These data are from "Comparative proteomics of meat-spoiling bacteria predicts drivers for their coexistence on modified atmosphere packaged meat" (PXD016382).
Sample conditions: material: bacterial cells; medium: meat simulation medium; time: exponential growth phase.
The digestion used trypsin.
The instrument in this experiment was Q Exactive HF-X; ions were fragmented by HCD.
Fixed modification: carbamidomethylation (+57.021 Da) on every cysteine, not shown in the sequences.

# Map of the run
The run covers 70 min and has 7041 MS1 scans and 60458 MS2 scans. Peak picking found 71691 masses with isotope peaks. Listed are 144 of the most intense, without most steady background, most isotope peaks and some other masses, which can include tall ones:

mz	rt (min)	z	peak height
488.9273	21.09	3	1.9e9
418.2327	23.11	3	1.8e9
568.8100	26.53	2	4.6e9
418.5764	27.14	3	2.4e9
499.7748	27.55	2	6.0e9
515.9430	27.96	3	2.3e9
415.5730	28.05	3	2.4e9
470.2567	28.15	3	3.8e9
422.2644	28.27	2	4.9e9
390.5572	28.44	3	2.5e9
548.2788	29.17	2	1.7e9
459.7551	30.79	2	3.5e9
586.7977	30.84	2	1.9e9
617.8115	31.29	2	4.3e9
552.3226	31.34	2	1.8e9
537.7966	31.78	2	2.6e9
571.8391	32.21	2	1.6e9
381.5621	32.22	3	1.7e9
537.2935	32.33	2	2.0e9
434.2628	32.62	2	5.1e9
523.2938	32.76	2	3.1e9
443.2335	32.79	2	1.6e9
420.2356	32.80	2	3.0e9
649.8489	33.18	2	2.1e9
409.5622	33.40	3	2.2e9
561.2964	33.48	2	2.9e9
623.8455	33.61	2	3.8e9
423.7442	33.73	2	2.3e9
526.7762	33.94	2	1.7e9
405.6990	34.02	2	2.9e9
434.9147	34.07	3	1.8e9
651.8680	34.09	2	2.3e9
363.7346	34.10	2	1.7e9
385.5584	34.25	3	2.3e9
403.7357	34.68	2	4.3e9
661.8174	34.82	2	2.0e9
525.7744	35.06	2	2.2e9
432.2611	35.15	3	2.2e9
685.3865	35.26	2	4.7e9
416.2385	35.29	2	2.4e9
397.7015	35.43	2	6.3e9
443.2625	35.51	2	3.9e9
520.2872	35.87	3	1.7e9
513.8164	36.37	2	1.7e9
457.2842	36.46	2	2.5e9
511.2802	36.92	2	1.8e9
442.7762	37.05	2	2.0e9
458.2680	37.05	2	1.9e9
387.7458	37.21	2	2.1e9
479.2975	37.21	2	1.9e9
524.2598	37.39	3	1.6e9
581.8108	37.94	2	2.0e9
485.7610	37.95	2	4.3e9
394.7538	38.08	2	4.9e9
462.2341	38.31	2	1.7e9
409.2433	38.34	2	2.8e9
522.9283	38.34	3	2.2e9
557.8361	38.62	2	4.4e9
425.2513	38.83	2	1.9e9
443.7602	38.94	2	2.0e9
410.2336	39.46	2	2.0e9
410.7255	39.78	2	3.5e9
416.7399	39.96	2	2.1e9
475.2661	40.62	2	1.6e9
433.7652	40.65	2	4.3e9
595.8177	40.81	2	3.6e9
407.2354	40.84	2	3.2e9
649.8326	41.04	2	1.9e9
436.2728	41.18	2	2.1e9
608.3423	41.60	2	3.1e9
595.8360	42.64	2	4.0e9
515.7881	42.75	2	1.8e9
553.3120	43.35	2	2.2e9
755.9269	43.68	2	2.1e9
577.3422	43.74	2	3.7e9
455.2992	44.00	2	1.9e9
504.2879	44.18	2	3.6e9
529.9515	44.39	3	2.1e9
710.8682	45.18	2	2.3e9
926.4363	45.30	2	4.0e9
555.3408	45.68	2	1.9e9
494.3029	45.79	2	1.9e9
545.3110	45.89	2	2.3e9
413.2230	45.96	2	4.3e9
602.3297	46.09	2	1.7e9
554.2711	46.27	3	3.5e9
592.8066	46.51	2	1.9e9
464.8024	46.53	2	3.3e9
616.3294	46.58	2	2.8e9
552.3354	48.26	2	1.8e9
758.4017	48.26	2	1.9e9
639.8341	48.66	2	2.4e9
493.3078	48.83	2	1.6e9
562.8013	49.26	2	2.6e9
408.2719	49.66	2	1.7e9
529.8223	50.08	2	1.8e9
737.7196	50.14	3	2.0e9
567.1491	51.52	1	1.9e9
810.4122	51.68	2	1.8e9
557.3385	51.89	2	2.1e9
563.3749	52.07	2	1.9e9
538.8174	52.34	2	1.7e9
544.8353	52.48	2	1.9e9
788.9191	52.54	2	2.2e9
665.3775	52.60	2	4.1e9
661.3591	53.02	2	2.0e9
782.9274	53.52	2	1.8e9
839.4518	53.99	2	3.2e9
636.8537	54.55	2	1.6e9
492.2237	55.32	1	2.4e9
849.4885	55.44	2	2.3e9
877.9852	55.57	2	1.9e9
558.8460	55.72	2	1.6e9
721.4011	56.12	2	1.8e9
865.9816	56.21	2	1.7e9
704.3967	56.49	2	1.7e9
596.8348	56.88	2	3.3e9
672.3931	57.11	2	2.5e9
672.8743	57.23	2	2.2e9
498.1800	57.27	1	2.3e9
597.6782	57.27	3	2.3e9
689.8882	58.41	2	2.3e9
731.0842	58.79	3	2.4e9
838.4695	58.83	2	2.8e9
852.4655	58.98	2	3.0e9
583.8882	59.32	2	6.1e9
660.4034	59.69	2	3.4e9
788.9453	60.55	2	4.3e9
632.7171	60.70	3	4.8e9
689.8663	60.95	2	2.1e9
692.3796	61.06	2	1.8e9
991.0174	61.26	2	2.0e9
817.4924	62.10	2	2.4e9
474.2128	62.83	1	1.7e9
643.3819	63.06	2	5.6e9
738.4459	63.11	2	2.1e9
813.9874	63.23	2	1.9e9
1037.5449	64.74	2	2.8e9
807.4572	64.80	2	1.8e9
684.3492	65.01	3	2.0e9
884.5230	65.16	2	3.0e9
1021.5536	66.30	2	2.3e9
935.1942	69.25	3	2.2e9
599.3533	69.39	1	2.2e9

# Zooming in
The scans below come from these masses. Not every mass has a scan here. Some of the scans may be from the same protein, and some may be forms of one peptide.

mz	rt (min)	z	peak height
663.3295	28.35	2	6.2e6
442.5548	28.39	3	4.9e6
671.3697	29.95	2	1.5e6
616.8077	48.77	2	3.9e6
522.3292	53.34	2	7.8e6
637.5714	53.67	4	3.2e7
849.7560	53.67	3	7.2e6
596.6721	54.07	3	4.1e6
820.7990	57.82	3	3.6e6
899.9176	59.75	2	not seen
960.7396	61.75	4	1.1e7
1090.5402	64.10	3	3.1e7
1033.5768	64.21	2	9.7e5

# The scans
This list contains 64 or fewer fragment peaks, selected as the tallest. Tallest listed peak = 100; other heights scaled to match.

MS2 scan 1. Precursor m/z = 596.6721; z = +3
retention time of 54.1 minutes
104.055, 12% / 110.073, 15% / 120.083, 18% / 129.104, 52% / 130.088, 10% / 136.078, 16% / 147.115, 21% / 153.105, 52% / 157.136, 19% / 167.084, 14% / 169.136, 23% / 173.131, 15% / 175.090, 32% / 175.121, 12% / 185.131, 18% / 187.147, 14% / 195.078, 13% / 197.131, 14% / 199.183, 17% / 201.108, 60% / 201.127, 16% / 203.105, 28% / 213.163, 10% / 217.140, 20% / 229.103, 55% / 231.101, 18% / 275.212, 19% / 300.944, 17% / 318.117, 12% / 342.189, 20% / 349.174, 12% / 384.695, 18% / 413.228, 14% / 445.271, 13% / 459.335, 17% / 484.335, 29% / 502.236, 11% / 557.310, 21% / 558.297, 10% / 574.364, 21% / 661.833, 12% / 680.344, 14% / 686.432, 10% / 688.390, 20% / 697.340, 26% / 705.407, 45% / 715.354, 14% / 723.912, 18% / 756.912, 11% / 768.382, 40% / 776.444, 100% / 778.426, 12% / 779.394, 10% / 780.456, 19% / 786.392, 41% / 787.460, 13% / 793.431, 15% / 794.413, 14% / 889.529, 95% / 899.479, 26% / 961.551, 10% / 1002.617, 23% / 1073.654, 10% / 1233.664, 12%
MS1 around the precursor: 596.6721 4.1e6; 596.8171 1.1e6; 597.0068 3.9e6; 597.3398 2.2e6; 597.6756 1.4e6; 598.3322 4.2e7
Fragment ions: 147.115 (y(1)) | 275.212 (y(2)) | 459.335 (y(4)) | 574.364 (y(5)) | 705.407 (y(6)) | 776.444 (y(7)) | 889.529 (y(8)) | 445.271 (y(8)(2+)) | 1002.617 (y(9)) | 1073.654 (y(10)) | 688.390 (y(14)(2+)) | 723.912 (y(15)(2+)) | 780.456 (y(16)(2+)) | 229.103 (b(2)) | 342.189 (b(3)) | 413.228 (b(4)) | 715.354 (b(8)) | 786.392 (b(9)) | 899.479 (b(10)) | 129.104 (y(1)-H2O) | 130.088 (y(1)-NH3) | 697.340 (b(8)-H2O) | 768.382 (b(9)-H2O) | 201.108 (a(2)) | 157.136 (LA-CO internal) | 185.131 (LA internal) | 318.117 (AMD internal) | 104.055 (imm. M)
Peptide: PMLATGGSAILAMDALKK
Match probability: 0.99
From: Uracil phosphoribosyltransferase (upp, A0A2X0SG18)

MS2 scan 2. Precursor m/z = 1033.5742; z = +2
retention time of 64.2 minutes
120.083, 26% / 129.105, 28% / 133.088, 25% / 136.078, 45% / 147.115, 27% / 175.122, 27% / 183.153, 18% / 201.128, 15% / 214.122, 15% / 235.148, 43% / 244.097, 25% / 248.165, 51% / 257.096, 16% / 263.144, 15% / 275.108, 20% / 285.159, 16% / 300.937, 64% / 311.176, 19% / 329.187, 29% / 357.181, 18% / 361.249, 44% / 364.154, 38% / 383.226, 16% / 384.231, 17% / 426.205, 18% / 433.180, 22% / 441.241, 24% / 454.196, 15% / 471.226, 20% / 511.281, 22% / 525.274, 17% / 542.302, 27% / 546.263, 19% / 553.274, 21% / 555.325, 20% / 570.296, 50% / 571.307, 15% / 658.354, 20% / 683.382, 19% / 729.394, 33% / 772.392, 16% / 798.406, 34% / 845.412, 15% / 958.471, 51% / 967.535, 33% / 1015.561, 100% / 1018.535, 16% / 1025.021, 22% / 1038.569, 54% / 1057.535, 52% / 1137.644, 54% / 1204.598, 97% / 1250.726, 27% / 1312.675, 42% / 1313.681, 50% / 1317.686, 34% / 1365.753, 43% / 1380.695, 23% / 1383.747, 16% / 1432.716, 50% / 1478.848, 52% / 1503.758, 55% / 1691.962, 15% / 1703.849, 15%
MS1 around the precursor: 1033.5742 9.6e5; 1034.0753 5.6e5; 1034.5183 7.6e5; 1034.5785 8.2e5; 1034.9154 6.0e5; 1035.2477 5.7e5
Fragment ions: nothing assigned
Peptide: unidentified

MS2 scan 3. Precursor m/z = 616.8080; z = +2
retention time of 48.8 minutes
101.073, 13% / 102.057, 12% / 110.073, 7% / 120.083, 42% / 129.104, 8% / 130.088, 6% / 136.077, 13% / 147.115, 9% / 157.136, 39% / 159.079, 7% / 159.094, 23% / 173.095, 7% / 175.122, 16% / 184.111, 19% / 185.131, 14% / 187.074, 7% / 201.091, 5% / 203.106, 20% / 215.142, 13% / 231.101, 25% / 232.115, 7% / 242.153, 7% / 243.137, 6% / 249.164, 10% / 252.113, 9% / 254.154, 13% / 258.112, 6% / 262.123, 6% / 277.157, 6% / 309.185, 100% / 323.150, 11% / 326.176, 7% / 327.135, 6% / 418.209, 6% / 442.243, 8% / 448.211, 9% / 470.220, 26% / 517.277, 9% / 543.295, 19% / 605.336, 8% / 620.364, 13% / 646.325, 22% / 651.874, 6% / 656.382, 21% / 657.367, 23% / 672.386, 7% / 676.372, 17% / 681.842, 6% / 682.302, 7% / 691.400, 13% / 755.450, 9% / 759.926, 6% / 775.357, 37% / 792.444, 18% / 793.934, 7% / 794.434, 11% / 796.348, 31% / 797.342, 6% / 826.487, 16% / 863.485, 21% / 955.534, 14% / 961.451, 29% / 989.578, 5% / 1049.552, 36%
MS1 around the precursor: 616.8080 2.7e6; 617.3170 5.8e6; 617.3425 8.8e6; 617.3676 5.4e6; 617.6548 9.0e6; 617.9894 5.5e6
Fragment ions: 175.122 (y(1)) | 418.209 (y(3)) | 517.277 (y(4)) | 646.325 (y(5)) | 961.451 (y(7)) | 159.079 (b(2)) | 254.154 (b(3)-H2O) | 101.073 (imm. Q) | 102.057 (imm. E) | 159.094 (imm. W)
Peptide: ASLWEEVQDR
Match probability: 0.99
From: Phosphate ABC transporter (ATP-binding protein) (pstB, A0A1D2K0S1)
Likely co-fragmented peptide: NHAFPDNVEAVLTGHTK [z=3] - 147.115 (y(1)) | 252.113 (b(2)) | 323.150 (b(3)) | 470.220 (b(4)) | 543.295 (y(5)) | 656.382 (y(6)) | 682.302 (b(6)) | 755.450 (y(7)) | 796.348 (b(7)) | 826.487 (y(8)) | 955.534 (y(9))

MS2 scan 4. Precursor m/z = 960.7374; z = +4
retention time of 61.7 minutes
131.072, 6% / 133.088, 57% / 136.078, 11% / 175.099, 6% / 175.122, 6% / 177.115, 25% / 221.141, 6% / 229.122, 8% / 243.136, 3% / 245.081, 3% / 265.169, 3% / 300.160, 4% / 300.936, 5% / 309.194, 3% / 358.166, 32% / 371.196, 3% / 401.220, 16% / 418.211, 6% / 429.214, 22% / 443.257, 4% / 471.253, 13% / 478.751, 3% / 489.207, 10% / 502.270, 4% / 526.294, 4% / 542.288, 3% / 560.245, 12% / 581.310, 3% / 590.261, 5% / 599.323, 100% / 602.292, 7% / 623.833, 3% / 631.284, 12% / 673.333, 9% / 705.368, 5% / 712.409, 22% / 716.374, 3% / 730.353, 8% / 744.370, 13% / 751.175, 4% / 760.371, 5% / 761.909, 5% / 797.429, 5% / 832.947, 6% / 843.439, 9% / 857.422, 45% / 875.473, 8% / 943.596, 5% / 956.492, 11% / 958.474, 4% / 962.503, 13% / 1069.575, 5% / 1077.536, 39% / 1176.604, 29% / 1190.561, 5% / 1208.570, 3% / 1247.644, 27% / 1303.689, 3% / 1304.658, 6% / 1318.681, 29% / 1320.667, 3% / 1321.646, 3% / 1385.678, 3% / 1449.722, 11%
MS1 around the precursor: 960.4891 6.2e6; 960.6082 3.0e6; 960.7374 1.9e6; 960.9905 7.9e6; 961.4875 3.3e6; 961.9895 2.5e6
Fragment ions: 175.122 (y(1)) | 418.211 (y(4)) | 590.261 (y(6)) | 760.371 (y(8)) | 857.422 (y(9)) | 429.214 (y(9)(2+)) | 956.492 (y(10)) | 478.751 (y(10)(2+)) | 1069.575 (y(11)) | 623.833 (b(11)(2+)) | 705.368 (b(12)(2+)) | 761.909 (b(13)(2+)) | 797.429 (b(14)(2+)) | 832.947 (b(15)(2+)) | 1385.678 (b(25)(2+)) | 526.294 (y(11)-H2O(2+)) | 136.078 (imm. Y)
Peptide: ALQEKHPDVDIYIAALDEGLNEDGYIVPGLGDAGDR isolated at M+1
Match probability: 0.70
Lower-ranked matches: ALQEKHPDVDIYIAALDEGLN(+0.98)EDGYIVPGLGDAGDR, probability 0.15
From: Uracil phosphoribosyltransferase (upp, A0A2X0SG18)

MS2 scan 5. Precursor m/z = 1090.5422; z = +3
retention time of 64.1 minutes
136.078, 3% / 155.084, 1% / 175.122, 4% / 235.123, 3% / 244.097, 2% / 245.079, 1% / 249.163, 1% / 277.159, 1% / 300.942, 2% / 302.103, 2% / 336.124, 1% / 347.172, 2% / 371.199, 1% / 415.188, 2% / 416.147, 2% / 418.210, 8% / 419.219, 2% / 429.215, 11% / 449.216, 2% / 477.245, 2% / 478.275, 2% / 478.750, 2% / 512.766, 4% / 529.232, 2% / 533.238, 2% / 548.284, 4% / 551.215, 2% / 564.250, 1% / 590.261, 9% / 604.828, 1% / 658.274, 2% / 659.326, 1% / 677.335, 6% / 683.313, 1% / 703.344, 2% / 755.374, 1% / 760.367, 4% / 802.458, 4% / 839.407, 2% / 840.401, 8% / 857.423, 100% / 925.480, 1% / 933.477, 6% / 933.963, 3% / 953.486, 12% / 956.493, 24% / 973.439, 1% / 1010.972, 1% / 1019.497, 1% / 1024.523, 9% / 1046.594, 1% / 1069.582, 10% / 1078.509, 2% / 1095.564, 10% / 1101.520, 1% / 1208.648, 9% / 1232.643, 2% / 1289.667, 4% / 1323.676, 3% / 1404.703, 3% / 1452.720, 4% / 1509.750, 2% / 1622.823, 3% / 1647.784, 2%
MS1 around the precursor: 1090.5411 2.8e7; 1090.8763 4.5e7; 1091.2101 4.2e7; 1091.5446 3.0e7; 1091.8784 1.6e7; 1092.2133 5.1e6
Fragment ions: 175.122 (y(1)) | 347.172 (y(3)) | 418.210 (y(4)) | 533.238 (y(5)) | 590.261 (y(6)) | 703.344 (y(7)) | 760.367 (y(8)) | 857.423 (y(9)) | 429.215 (y(9)(2+)) | 956.493 (y(10)) | 478.750 (y(10)(2+)) | 1069.582 (y(11)) | 1232.643 (y(12)) | 1289.667 (y(13)) | 1404.703 (y(14)) | 1647.784 (y(16)) | 235.123 (b(2)) | 449.216 (b(4)) | 564.250 (b(5)) | 677.335 (b(6)) | 840.401 (b(7)) | 953.486 (b(8)) | 477.245 (b(8)(2+)) | 1024.523 (b(9)) | 512.766 (b(9)(2+)) | 1095.564 (b(10)) | 548.284 (b(10)(2+)) | 1208.648 (b(11)) | 604.828 (b(11)(2+)) | 1323.676 (b(12)) | 1452.720 (b(13)) | 1509.750 (b(14)) | 755.374 (b(14)(2+)) | 1622.823 (b(15)) | 1019.497 (b(19)(2+)) | 839.407 (y(9)-H2O) | 659.326 (b(6)-H2O) | 1010.972 (b(19)-NH3(2+)) | 155.084 (PG internal) | 244.097 (NE internal) | 245.079 (DE internal) | 249.163 (IY-CO internal) | 277.159 (IY internal) | 302.103 (DEG internal) | 336.124 (DGY internal) | 371.199 (AALD internal) | 415.188 (LDEG internal) | 416.147 (NEDG internal) | 136.078 (imm. Y)
Peptide: HPDVDIYIAALDEGLNEDGYIVPGLGDAGDR
Match probability: 0.99
From: Uracil phosphoribosyltransferase (upp, A0A2X0SG18)

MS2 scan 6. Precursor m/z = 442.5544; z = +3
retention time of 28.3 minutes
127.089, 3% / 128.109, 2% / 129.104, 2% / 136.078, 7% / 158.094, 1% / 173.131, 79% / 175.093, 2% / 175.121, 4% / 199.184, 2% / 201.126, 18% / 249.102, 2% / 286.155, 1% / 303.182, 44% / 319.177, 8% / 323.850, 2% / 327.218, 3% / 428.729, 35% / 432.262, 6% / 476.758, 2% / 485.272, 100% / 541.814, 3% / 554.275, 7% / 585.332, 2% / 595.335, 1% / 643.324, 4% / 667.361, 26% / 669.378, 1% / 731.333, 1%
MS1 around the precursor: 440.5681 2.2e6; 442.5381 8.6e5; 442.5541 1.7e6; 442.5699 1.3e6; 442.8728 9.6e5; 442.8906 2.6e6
Fragment ions: 175.121 (y(1)) | 319.177 (y(3)) | 432.262 (y(4)) | 731.333 (b(6)) | 158.094 (y(1)-NH3) | 136.078 (imm. Y)
Peptide: EKETQDYISGR
Match probability: 0.90
From: Phosphate ABC transporter (ATP-binding protein) (pstB, A0A1D2K0S1)

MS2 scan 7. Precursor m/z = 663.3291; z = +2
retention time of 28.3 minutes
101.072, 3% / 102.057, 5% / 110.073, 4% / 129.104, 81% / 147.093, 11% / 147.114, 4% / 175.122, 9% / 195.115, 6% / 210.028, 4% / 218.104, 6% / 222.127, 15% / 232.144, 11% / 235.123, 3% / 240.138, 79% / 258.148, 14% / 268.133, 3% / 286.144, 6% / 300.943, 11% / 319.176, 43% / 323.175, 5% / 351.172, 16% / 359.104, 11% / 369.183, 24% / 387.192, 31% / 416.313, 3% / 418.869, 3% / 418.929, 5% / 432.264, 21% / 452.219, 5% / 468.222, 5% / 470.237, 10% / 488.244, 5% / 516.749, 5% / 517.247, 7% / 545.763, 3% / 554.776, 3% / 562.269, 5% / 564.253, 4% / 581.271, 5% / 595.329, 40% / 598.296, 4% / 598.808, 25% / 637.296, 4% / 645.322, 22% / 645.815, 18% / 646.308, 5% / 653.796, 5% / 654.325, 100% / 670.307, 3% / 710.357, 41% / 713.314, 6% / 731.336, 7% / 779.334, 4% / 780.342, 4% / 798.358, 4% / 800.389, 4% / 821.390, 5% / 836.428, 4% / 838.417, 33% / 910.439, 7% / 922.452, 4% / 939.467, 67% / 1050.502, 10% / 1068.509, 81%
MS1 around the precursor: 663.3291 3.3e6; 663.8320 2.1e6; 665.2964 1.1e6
The same neutral mass as scan 6, in a different charge state and at about the same time. Shared peaks include scan 6's b(6), y(1), y(3) and y(4).
Fragment ions: 175.122 (y(1)) | 232.144 (y(2)) | 319.176 (y(3)) | 432.264 (y(4)) | 595.329 (y(5)) | 710.357 (y(6)) | 838.417 (y(7)) | 939.467 (y(8)) | 470.237 (y(8)(2+)) | 1068.509 (y(9)) | 598.808 (y(10)(2+)) | 258.148 (b(2)) | 387.192 (b(3)) | 488.244 (b(4)) | 731.336 (b(6)) | 821.390 (y(7)-NH3) | 1050.502 (y(9)-H2O) | 240.138 (b(2)-H2O) | 369.183 (b(3)-H2O) | 598.296 (b(5)-H2O) | 713.314 (b(6)-H2O) | 102.057 (a(1)) | 654.325 (precursor-H2O(2+)) | 101.072 (imm. Q)
Peptide: EKETQDYISGR
Match probability: 0.99
From: Phosphate ABC transporter (ATP-binding protein) (pstB, A0A1D2K0S1)

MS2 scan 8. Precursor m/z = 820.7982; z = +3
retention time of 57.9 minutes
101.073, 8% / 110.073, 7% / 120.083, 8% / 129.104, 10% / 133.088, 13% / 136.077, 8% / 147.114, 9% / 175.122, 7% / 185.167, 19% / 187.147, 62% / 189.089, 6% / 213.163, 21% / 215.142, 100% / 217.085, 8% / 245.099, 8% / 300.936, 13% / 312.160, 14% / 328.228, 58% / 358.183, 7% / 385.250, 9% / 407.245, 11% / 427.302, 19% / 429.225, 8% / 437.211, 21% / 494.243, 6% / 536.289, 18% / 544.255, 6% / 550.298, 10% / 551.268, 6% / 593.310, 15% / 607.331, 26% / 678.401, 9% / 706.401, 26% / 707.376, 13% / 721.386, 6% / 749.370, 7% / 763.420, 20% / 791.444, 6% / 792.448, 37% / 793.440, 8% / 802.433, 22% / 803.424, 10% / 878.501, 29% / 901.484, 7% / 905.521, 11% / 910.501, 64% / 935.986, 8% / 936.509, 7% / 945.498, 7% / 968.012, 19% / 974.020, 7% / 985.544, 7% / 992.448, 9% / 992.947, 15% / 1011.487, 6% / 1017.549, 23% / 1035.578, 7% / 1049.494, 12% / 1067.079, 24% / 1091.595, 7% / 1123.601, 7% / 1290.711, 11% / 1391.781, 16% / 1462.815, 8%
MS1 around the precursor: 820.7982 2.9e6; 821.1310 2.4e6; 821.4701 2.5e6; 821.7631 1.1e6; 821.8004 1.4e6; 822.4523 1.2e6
Fragment ions: 147.114 (y(1)) | 721.386 (y(6)) | 792.448 (y(7)) | 905.521 (y(8)) | 1290.711 (y(13)) | 1391.781 (y(14)) | 1462.815 (y(15)) | 910.501 (y(18)(2+)) | 968.012 (y(19)(2+)) | 1017.549 (y(20)(2+)) | 1067.079 (y(21)(2+)) | 215.142 (b(2)) | 328.228 (b(3)) | 427.302 (b(4)) | 129.104 (y(1)-H2O) | 878.501 (y(18)-CH4SO(2+)) | 901.484 (y(18)-H2O(2+)) | 985.544 (y(20)-CH4SO(2+)) | 187.147 (a(2)) | 185.167 (IV-CO internal) | 213.163 (IV internal) | 245.099 (PM(+15.99) internal) | 312.160 (VDP internal) | 358.183 (PM(+15.99)L internal) | 385.250 (SAIL internal) | 429.225 (PM(+15.99)LA internal)
Peptide: TLIVVDPM(+15.99)LATGGSAILAM(+15.99)DALKK
Match probability: 0.90
From: Uracil phosphoribosyltransferase (upp, A0A2X0SG18)

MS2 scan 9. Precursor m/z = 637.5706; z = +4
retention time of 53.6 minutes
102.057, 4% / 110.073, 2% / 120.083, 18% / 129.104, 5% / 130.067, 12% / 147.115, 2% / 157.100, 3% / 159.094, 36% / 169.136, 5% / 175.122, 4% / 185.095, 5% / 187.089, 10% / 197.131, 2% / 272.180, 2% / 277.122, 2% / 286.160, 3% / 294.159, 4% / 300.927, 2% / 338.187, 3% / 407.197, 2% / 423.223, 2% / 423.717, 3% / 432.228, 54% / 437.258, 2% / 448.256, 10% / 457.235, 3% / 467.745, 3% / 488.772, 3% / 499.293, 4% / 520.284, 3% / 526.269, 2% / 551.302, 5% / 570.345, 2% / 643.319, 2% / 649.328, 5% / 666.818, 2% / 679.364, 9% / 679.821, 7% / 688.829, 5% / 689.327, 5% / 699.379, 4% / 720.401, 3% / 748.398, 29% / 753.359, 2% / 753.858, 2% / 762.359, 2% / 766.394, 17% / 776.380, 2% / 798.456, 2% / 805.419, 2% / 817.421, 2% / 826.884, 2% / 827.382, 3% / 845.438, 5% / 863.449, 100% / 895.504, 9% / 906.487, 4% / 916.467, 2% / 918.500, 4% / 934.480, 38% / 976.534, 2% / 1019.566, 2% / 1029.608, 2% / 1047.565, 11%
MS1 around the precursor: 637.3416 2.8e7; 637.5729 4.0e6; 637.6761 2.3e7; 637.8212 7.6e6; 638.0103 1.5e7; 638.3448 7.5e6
Fragment ions: 147.115 (y(1)) | 699.379 (y(5)) | 798.456 (y(6)) | 895.504 (y(7)) | 448.256 (y(7)(2+)) | 157.100 (b(2)) | 294.159 (b(3)) | 688.829 (b(12)(2+)) | 762.359 (b(13)(2+)) | 826.884 (b(14)(2+)) | 679.821 (b(12)-H2O(2+)) | 753.359 (b(13)-H2O(2+)) | 129.104 (a(2)) | 102.057 (imm. E) | 110.073 (imm. H) | 120.083 (imm. F) | 689.327 (b(12)(2+) iso1) | 753.858 (b(13)-H2O(2+) iso1) | 827.382 (b(14)(2+) iso1)
Peptide: VGHIGM(+15.99)YRDETTFEPVEYFIK
Match probability: 0.90
From: Uracil phosphoribosyltransferase (upp, A0A2X0SG18)
Likely co-fragmented peptide: KYDIEVWIPSQNVYR [z=3] - 175.122 (y(1)) | 338.187 (y(2)) | 407.197 (b(3)) | 437.258 (y(3)) | 520.284 (b(4)) | 551.302 (y(4)) | 649.328 (b(5)) | 679.364 (y(5)) | 748.398 (b(6)) | 766.394 (y(6)) | 863.449 (y(7)) | 934.480 (b(7)) | 976.534 (y(8)) | 1047.565 (b(8))

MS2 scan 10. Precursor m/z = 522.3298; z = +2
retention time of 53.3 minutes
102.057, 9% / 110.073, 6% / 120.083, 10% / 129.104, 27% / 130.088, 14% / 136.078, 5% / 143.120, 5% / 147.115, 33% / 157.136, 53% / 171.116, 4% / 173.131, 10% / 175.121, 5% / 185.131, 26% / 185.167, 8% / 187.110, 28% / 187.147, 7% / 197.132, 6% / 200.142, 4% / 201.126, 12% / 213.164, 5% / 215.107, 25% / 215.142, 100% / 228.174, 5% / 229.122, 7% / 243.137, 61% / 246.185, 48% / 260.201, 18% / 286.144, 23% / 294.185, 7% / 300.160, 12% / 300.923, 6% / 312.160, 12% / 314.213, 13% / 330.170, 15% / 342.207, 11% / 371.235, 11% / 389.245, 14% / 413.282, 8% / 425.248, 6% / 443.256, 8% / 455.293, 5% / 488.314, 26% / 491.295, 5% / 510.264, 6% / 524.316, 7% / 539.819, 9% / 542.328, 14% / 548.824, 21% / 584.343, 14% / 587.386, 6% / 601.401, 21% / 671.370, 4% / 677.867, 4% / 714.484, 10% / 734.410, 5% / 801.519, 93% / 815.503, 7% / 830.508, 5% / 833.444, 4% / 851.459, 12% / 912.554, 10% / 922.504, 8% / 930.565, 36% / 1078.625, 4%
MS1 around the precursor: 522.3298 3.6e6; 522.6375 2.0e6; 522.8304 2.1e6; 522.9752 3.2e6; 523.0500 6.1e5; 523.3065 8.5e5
Fragment ions: 147.115 (y(1)) | 260.201 (y(2)) | 389.245 (y(3)) | 488.314 (y(4)) | 601.401 (y(5)) | 714.484 (y(6)) | 801.519 (y(7)) | 930.565 (y(8)) | 243.137 (b(2)) | 330.170 (b(3)) | 443.256 (b(4)) | 129.104 (y(1)-H2O) | 130.088 (y(1)-NH3) | 371.235 (y(3)-H2O) | 912.554 (y(8)-H2O) | 312.160 (b(3)-H2O) | 425.248 (b(4)-H2O) | 215.142 (a(2)) | 173.131 (SL-CO internal) | 185.167 (IV-CO internal) | 201.126 (SL internal) | 213.164 (IV internal) | 229.122 (VE internal) | 314.213 (SLI internal) | 342.207 (IVE internal) | 413.282 (SLIV internal) | 455.293 (LIVE internal) | 102.057 (imm. E)
Peptide: IESLIVELK
Match probability: 0.99
From: Phosphate ABC transporter (ATP-binding protein) (pstB, A0A1D2K0S1)

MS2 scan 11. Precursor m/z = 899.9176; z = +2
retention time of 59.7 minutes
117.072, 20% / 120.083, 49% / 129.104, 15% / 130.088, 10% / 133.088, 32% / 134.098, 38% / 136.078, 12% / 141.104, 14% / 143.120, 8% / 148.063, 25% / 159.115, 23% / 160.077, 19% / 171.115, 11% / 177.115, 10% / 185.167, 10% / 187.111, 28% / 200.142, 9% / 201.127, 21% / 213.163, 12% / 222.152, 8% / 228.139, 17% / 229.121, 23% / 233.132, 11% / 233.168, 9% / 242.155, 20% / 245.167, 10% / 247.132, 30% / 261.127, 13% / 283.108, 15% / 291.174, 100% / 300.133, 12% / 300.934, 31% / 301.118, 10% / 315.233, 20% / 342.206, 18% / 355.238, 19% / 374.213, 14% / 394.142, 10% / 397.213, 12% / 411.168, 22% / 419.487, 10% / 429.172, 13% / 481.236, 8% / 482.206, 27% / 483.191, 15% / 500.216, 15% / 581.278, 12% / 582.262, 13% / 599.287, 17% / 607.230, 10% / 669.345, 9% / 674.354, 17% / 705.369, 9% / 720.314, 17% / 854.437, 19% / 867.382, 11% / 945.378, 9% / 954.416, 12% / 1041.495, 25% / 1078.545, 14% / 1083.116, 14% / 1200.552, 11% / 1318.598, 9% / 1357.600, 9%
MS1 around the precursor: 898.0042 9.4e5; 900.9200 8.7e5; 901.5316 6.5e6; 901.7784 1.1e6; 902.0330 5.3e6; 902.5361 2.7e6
Fragment ions: nothing assigned
Peptide: no confident match

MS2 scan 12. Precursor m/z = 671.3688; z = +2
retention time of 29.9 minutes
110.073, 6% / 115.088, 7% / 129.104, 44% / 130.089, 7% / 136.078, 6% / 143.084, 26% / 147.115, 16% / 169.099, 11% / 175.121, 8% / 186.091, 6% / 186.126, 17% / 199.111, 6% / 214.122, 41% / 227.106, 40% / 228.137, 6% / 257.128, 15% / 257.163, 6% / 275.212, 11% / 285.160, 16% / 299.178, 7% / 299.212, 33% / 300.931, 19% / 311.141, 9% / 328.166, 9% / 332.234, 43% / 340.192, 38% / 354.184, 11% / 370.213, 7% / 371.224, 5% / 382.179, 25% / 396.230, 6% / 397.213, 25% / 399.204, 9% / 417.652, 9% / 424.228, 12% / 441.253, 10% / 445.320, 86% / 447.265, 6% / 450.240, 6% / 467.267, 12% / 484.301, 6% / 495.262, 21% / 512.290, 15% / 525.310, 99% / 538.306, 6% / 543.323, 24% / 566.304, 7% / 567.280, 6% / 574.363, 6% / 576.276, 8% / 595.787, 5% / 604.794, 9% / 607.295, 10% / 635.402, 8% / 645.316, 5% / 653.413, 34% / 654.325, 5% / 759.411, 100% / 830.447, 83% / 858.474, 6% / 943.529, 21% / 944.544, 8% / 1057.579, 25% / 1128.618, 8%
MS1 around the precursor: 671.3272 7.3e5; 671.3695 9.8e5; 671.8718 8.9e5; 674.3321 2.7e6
Fragment ions: 147.115 (y(1)) | 447.265 (y(5)) | 759.411 (y(8)) | 830.447 (y(9)) | 943.529 (y(10)) | 1057.579 (y(11)) | 1128.618 (y(12)) | 143.084 (b(2)) | 214.122 (b(3)) | 285.160 (b(4)) | 399.204 (b(5)) | 512.290 (b(6)) | 129.104 (y(1)-H2O) | 130.089 (y(1)-NH3) | 382.179 (b(5)-NH3) | 495.262 (b(6)-NH3) | 566.304 (b(7)-NH3) | 115.088 (a(2)) | 186.126 (a(3)) | 257.163 (a(4)) | 257.128 (AAN internal) | 299.178 (ANI internal) | 328.166 (AAAN internal) | 370.213 (AANI internal) | 396.230 (NIAP internal)
Peptide: AAAANIAPNTTGAAK
Match probability: 0.75
Lower-ranked matches: another sequence or form, probability 0.25

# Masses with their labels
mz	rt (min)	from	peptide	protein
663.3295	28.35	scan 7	EKETQDYISGR	pstB
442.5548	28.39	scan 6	EKETQDYISGR	pstB
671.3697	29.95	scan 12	AAAANIAPNTTGAAK (uncertain)	-
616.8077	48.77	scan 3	ASLWEEVQDR	pstB
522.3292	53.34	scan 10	IESLIVELK	pstB
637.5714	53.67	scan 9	VGHIGM(+15.99)YRDETTFEPVEYFIK	upp
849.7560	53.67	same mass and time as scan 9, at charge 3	VGHIGM(+15.99)YRDETTFEPVEYFIK	upp
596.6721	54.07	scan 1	PMLATGGSAILAMDALKK	upp
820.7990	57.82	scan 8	TLIVVDPM(+15.99)LATGGSAILAM(+15.99)DALKK	upp
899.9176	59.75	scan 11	no label	-
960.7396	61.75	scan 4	ALQEKHPDVDIYIAALDEGLNEDGYIVPGLGDAGDR isolated at M+1 (uncertain)	upp
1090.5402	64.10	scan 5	HPDVDIYIAALDEGLNEDGYIVPGLGDAGDR	upp
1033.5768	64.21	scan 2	no label	-

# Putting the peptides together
- Scans 1, 4, 5, 8 and 9: 5 peptides of Uracil phosphoribosyltransferase (upp, A0A2X0SG18). These scans cover residues 99-119, 128-151 and 171-206 of its 211 residues.
- Scans 3, 6, 7 and 10: 3 peptides of Phosphate ABC transporter (ATP-binding protein) (pstB, A0A1D2K0S1). These scans cover residues 130-139, 185-193 and 238-248 of its 250 residues.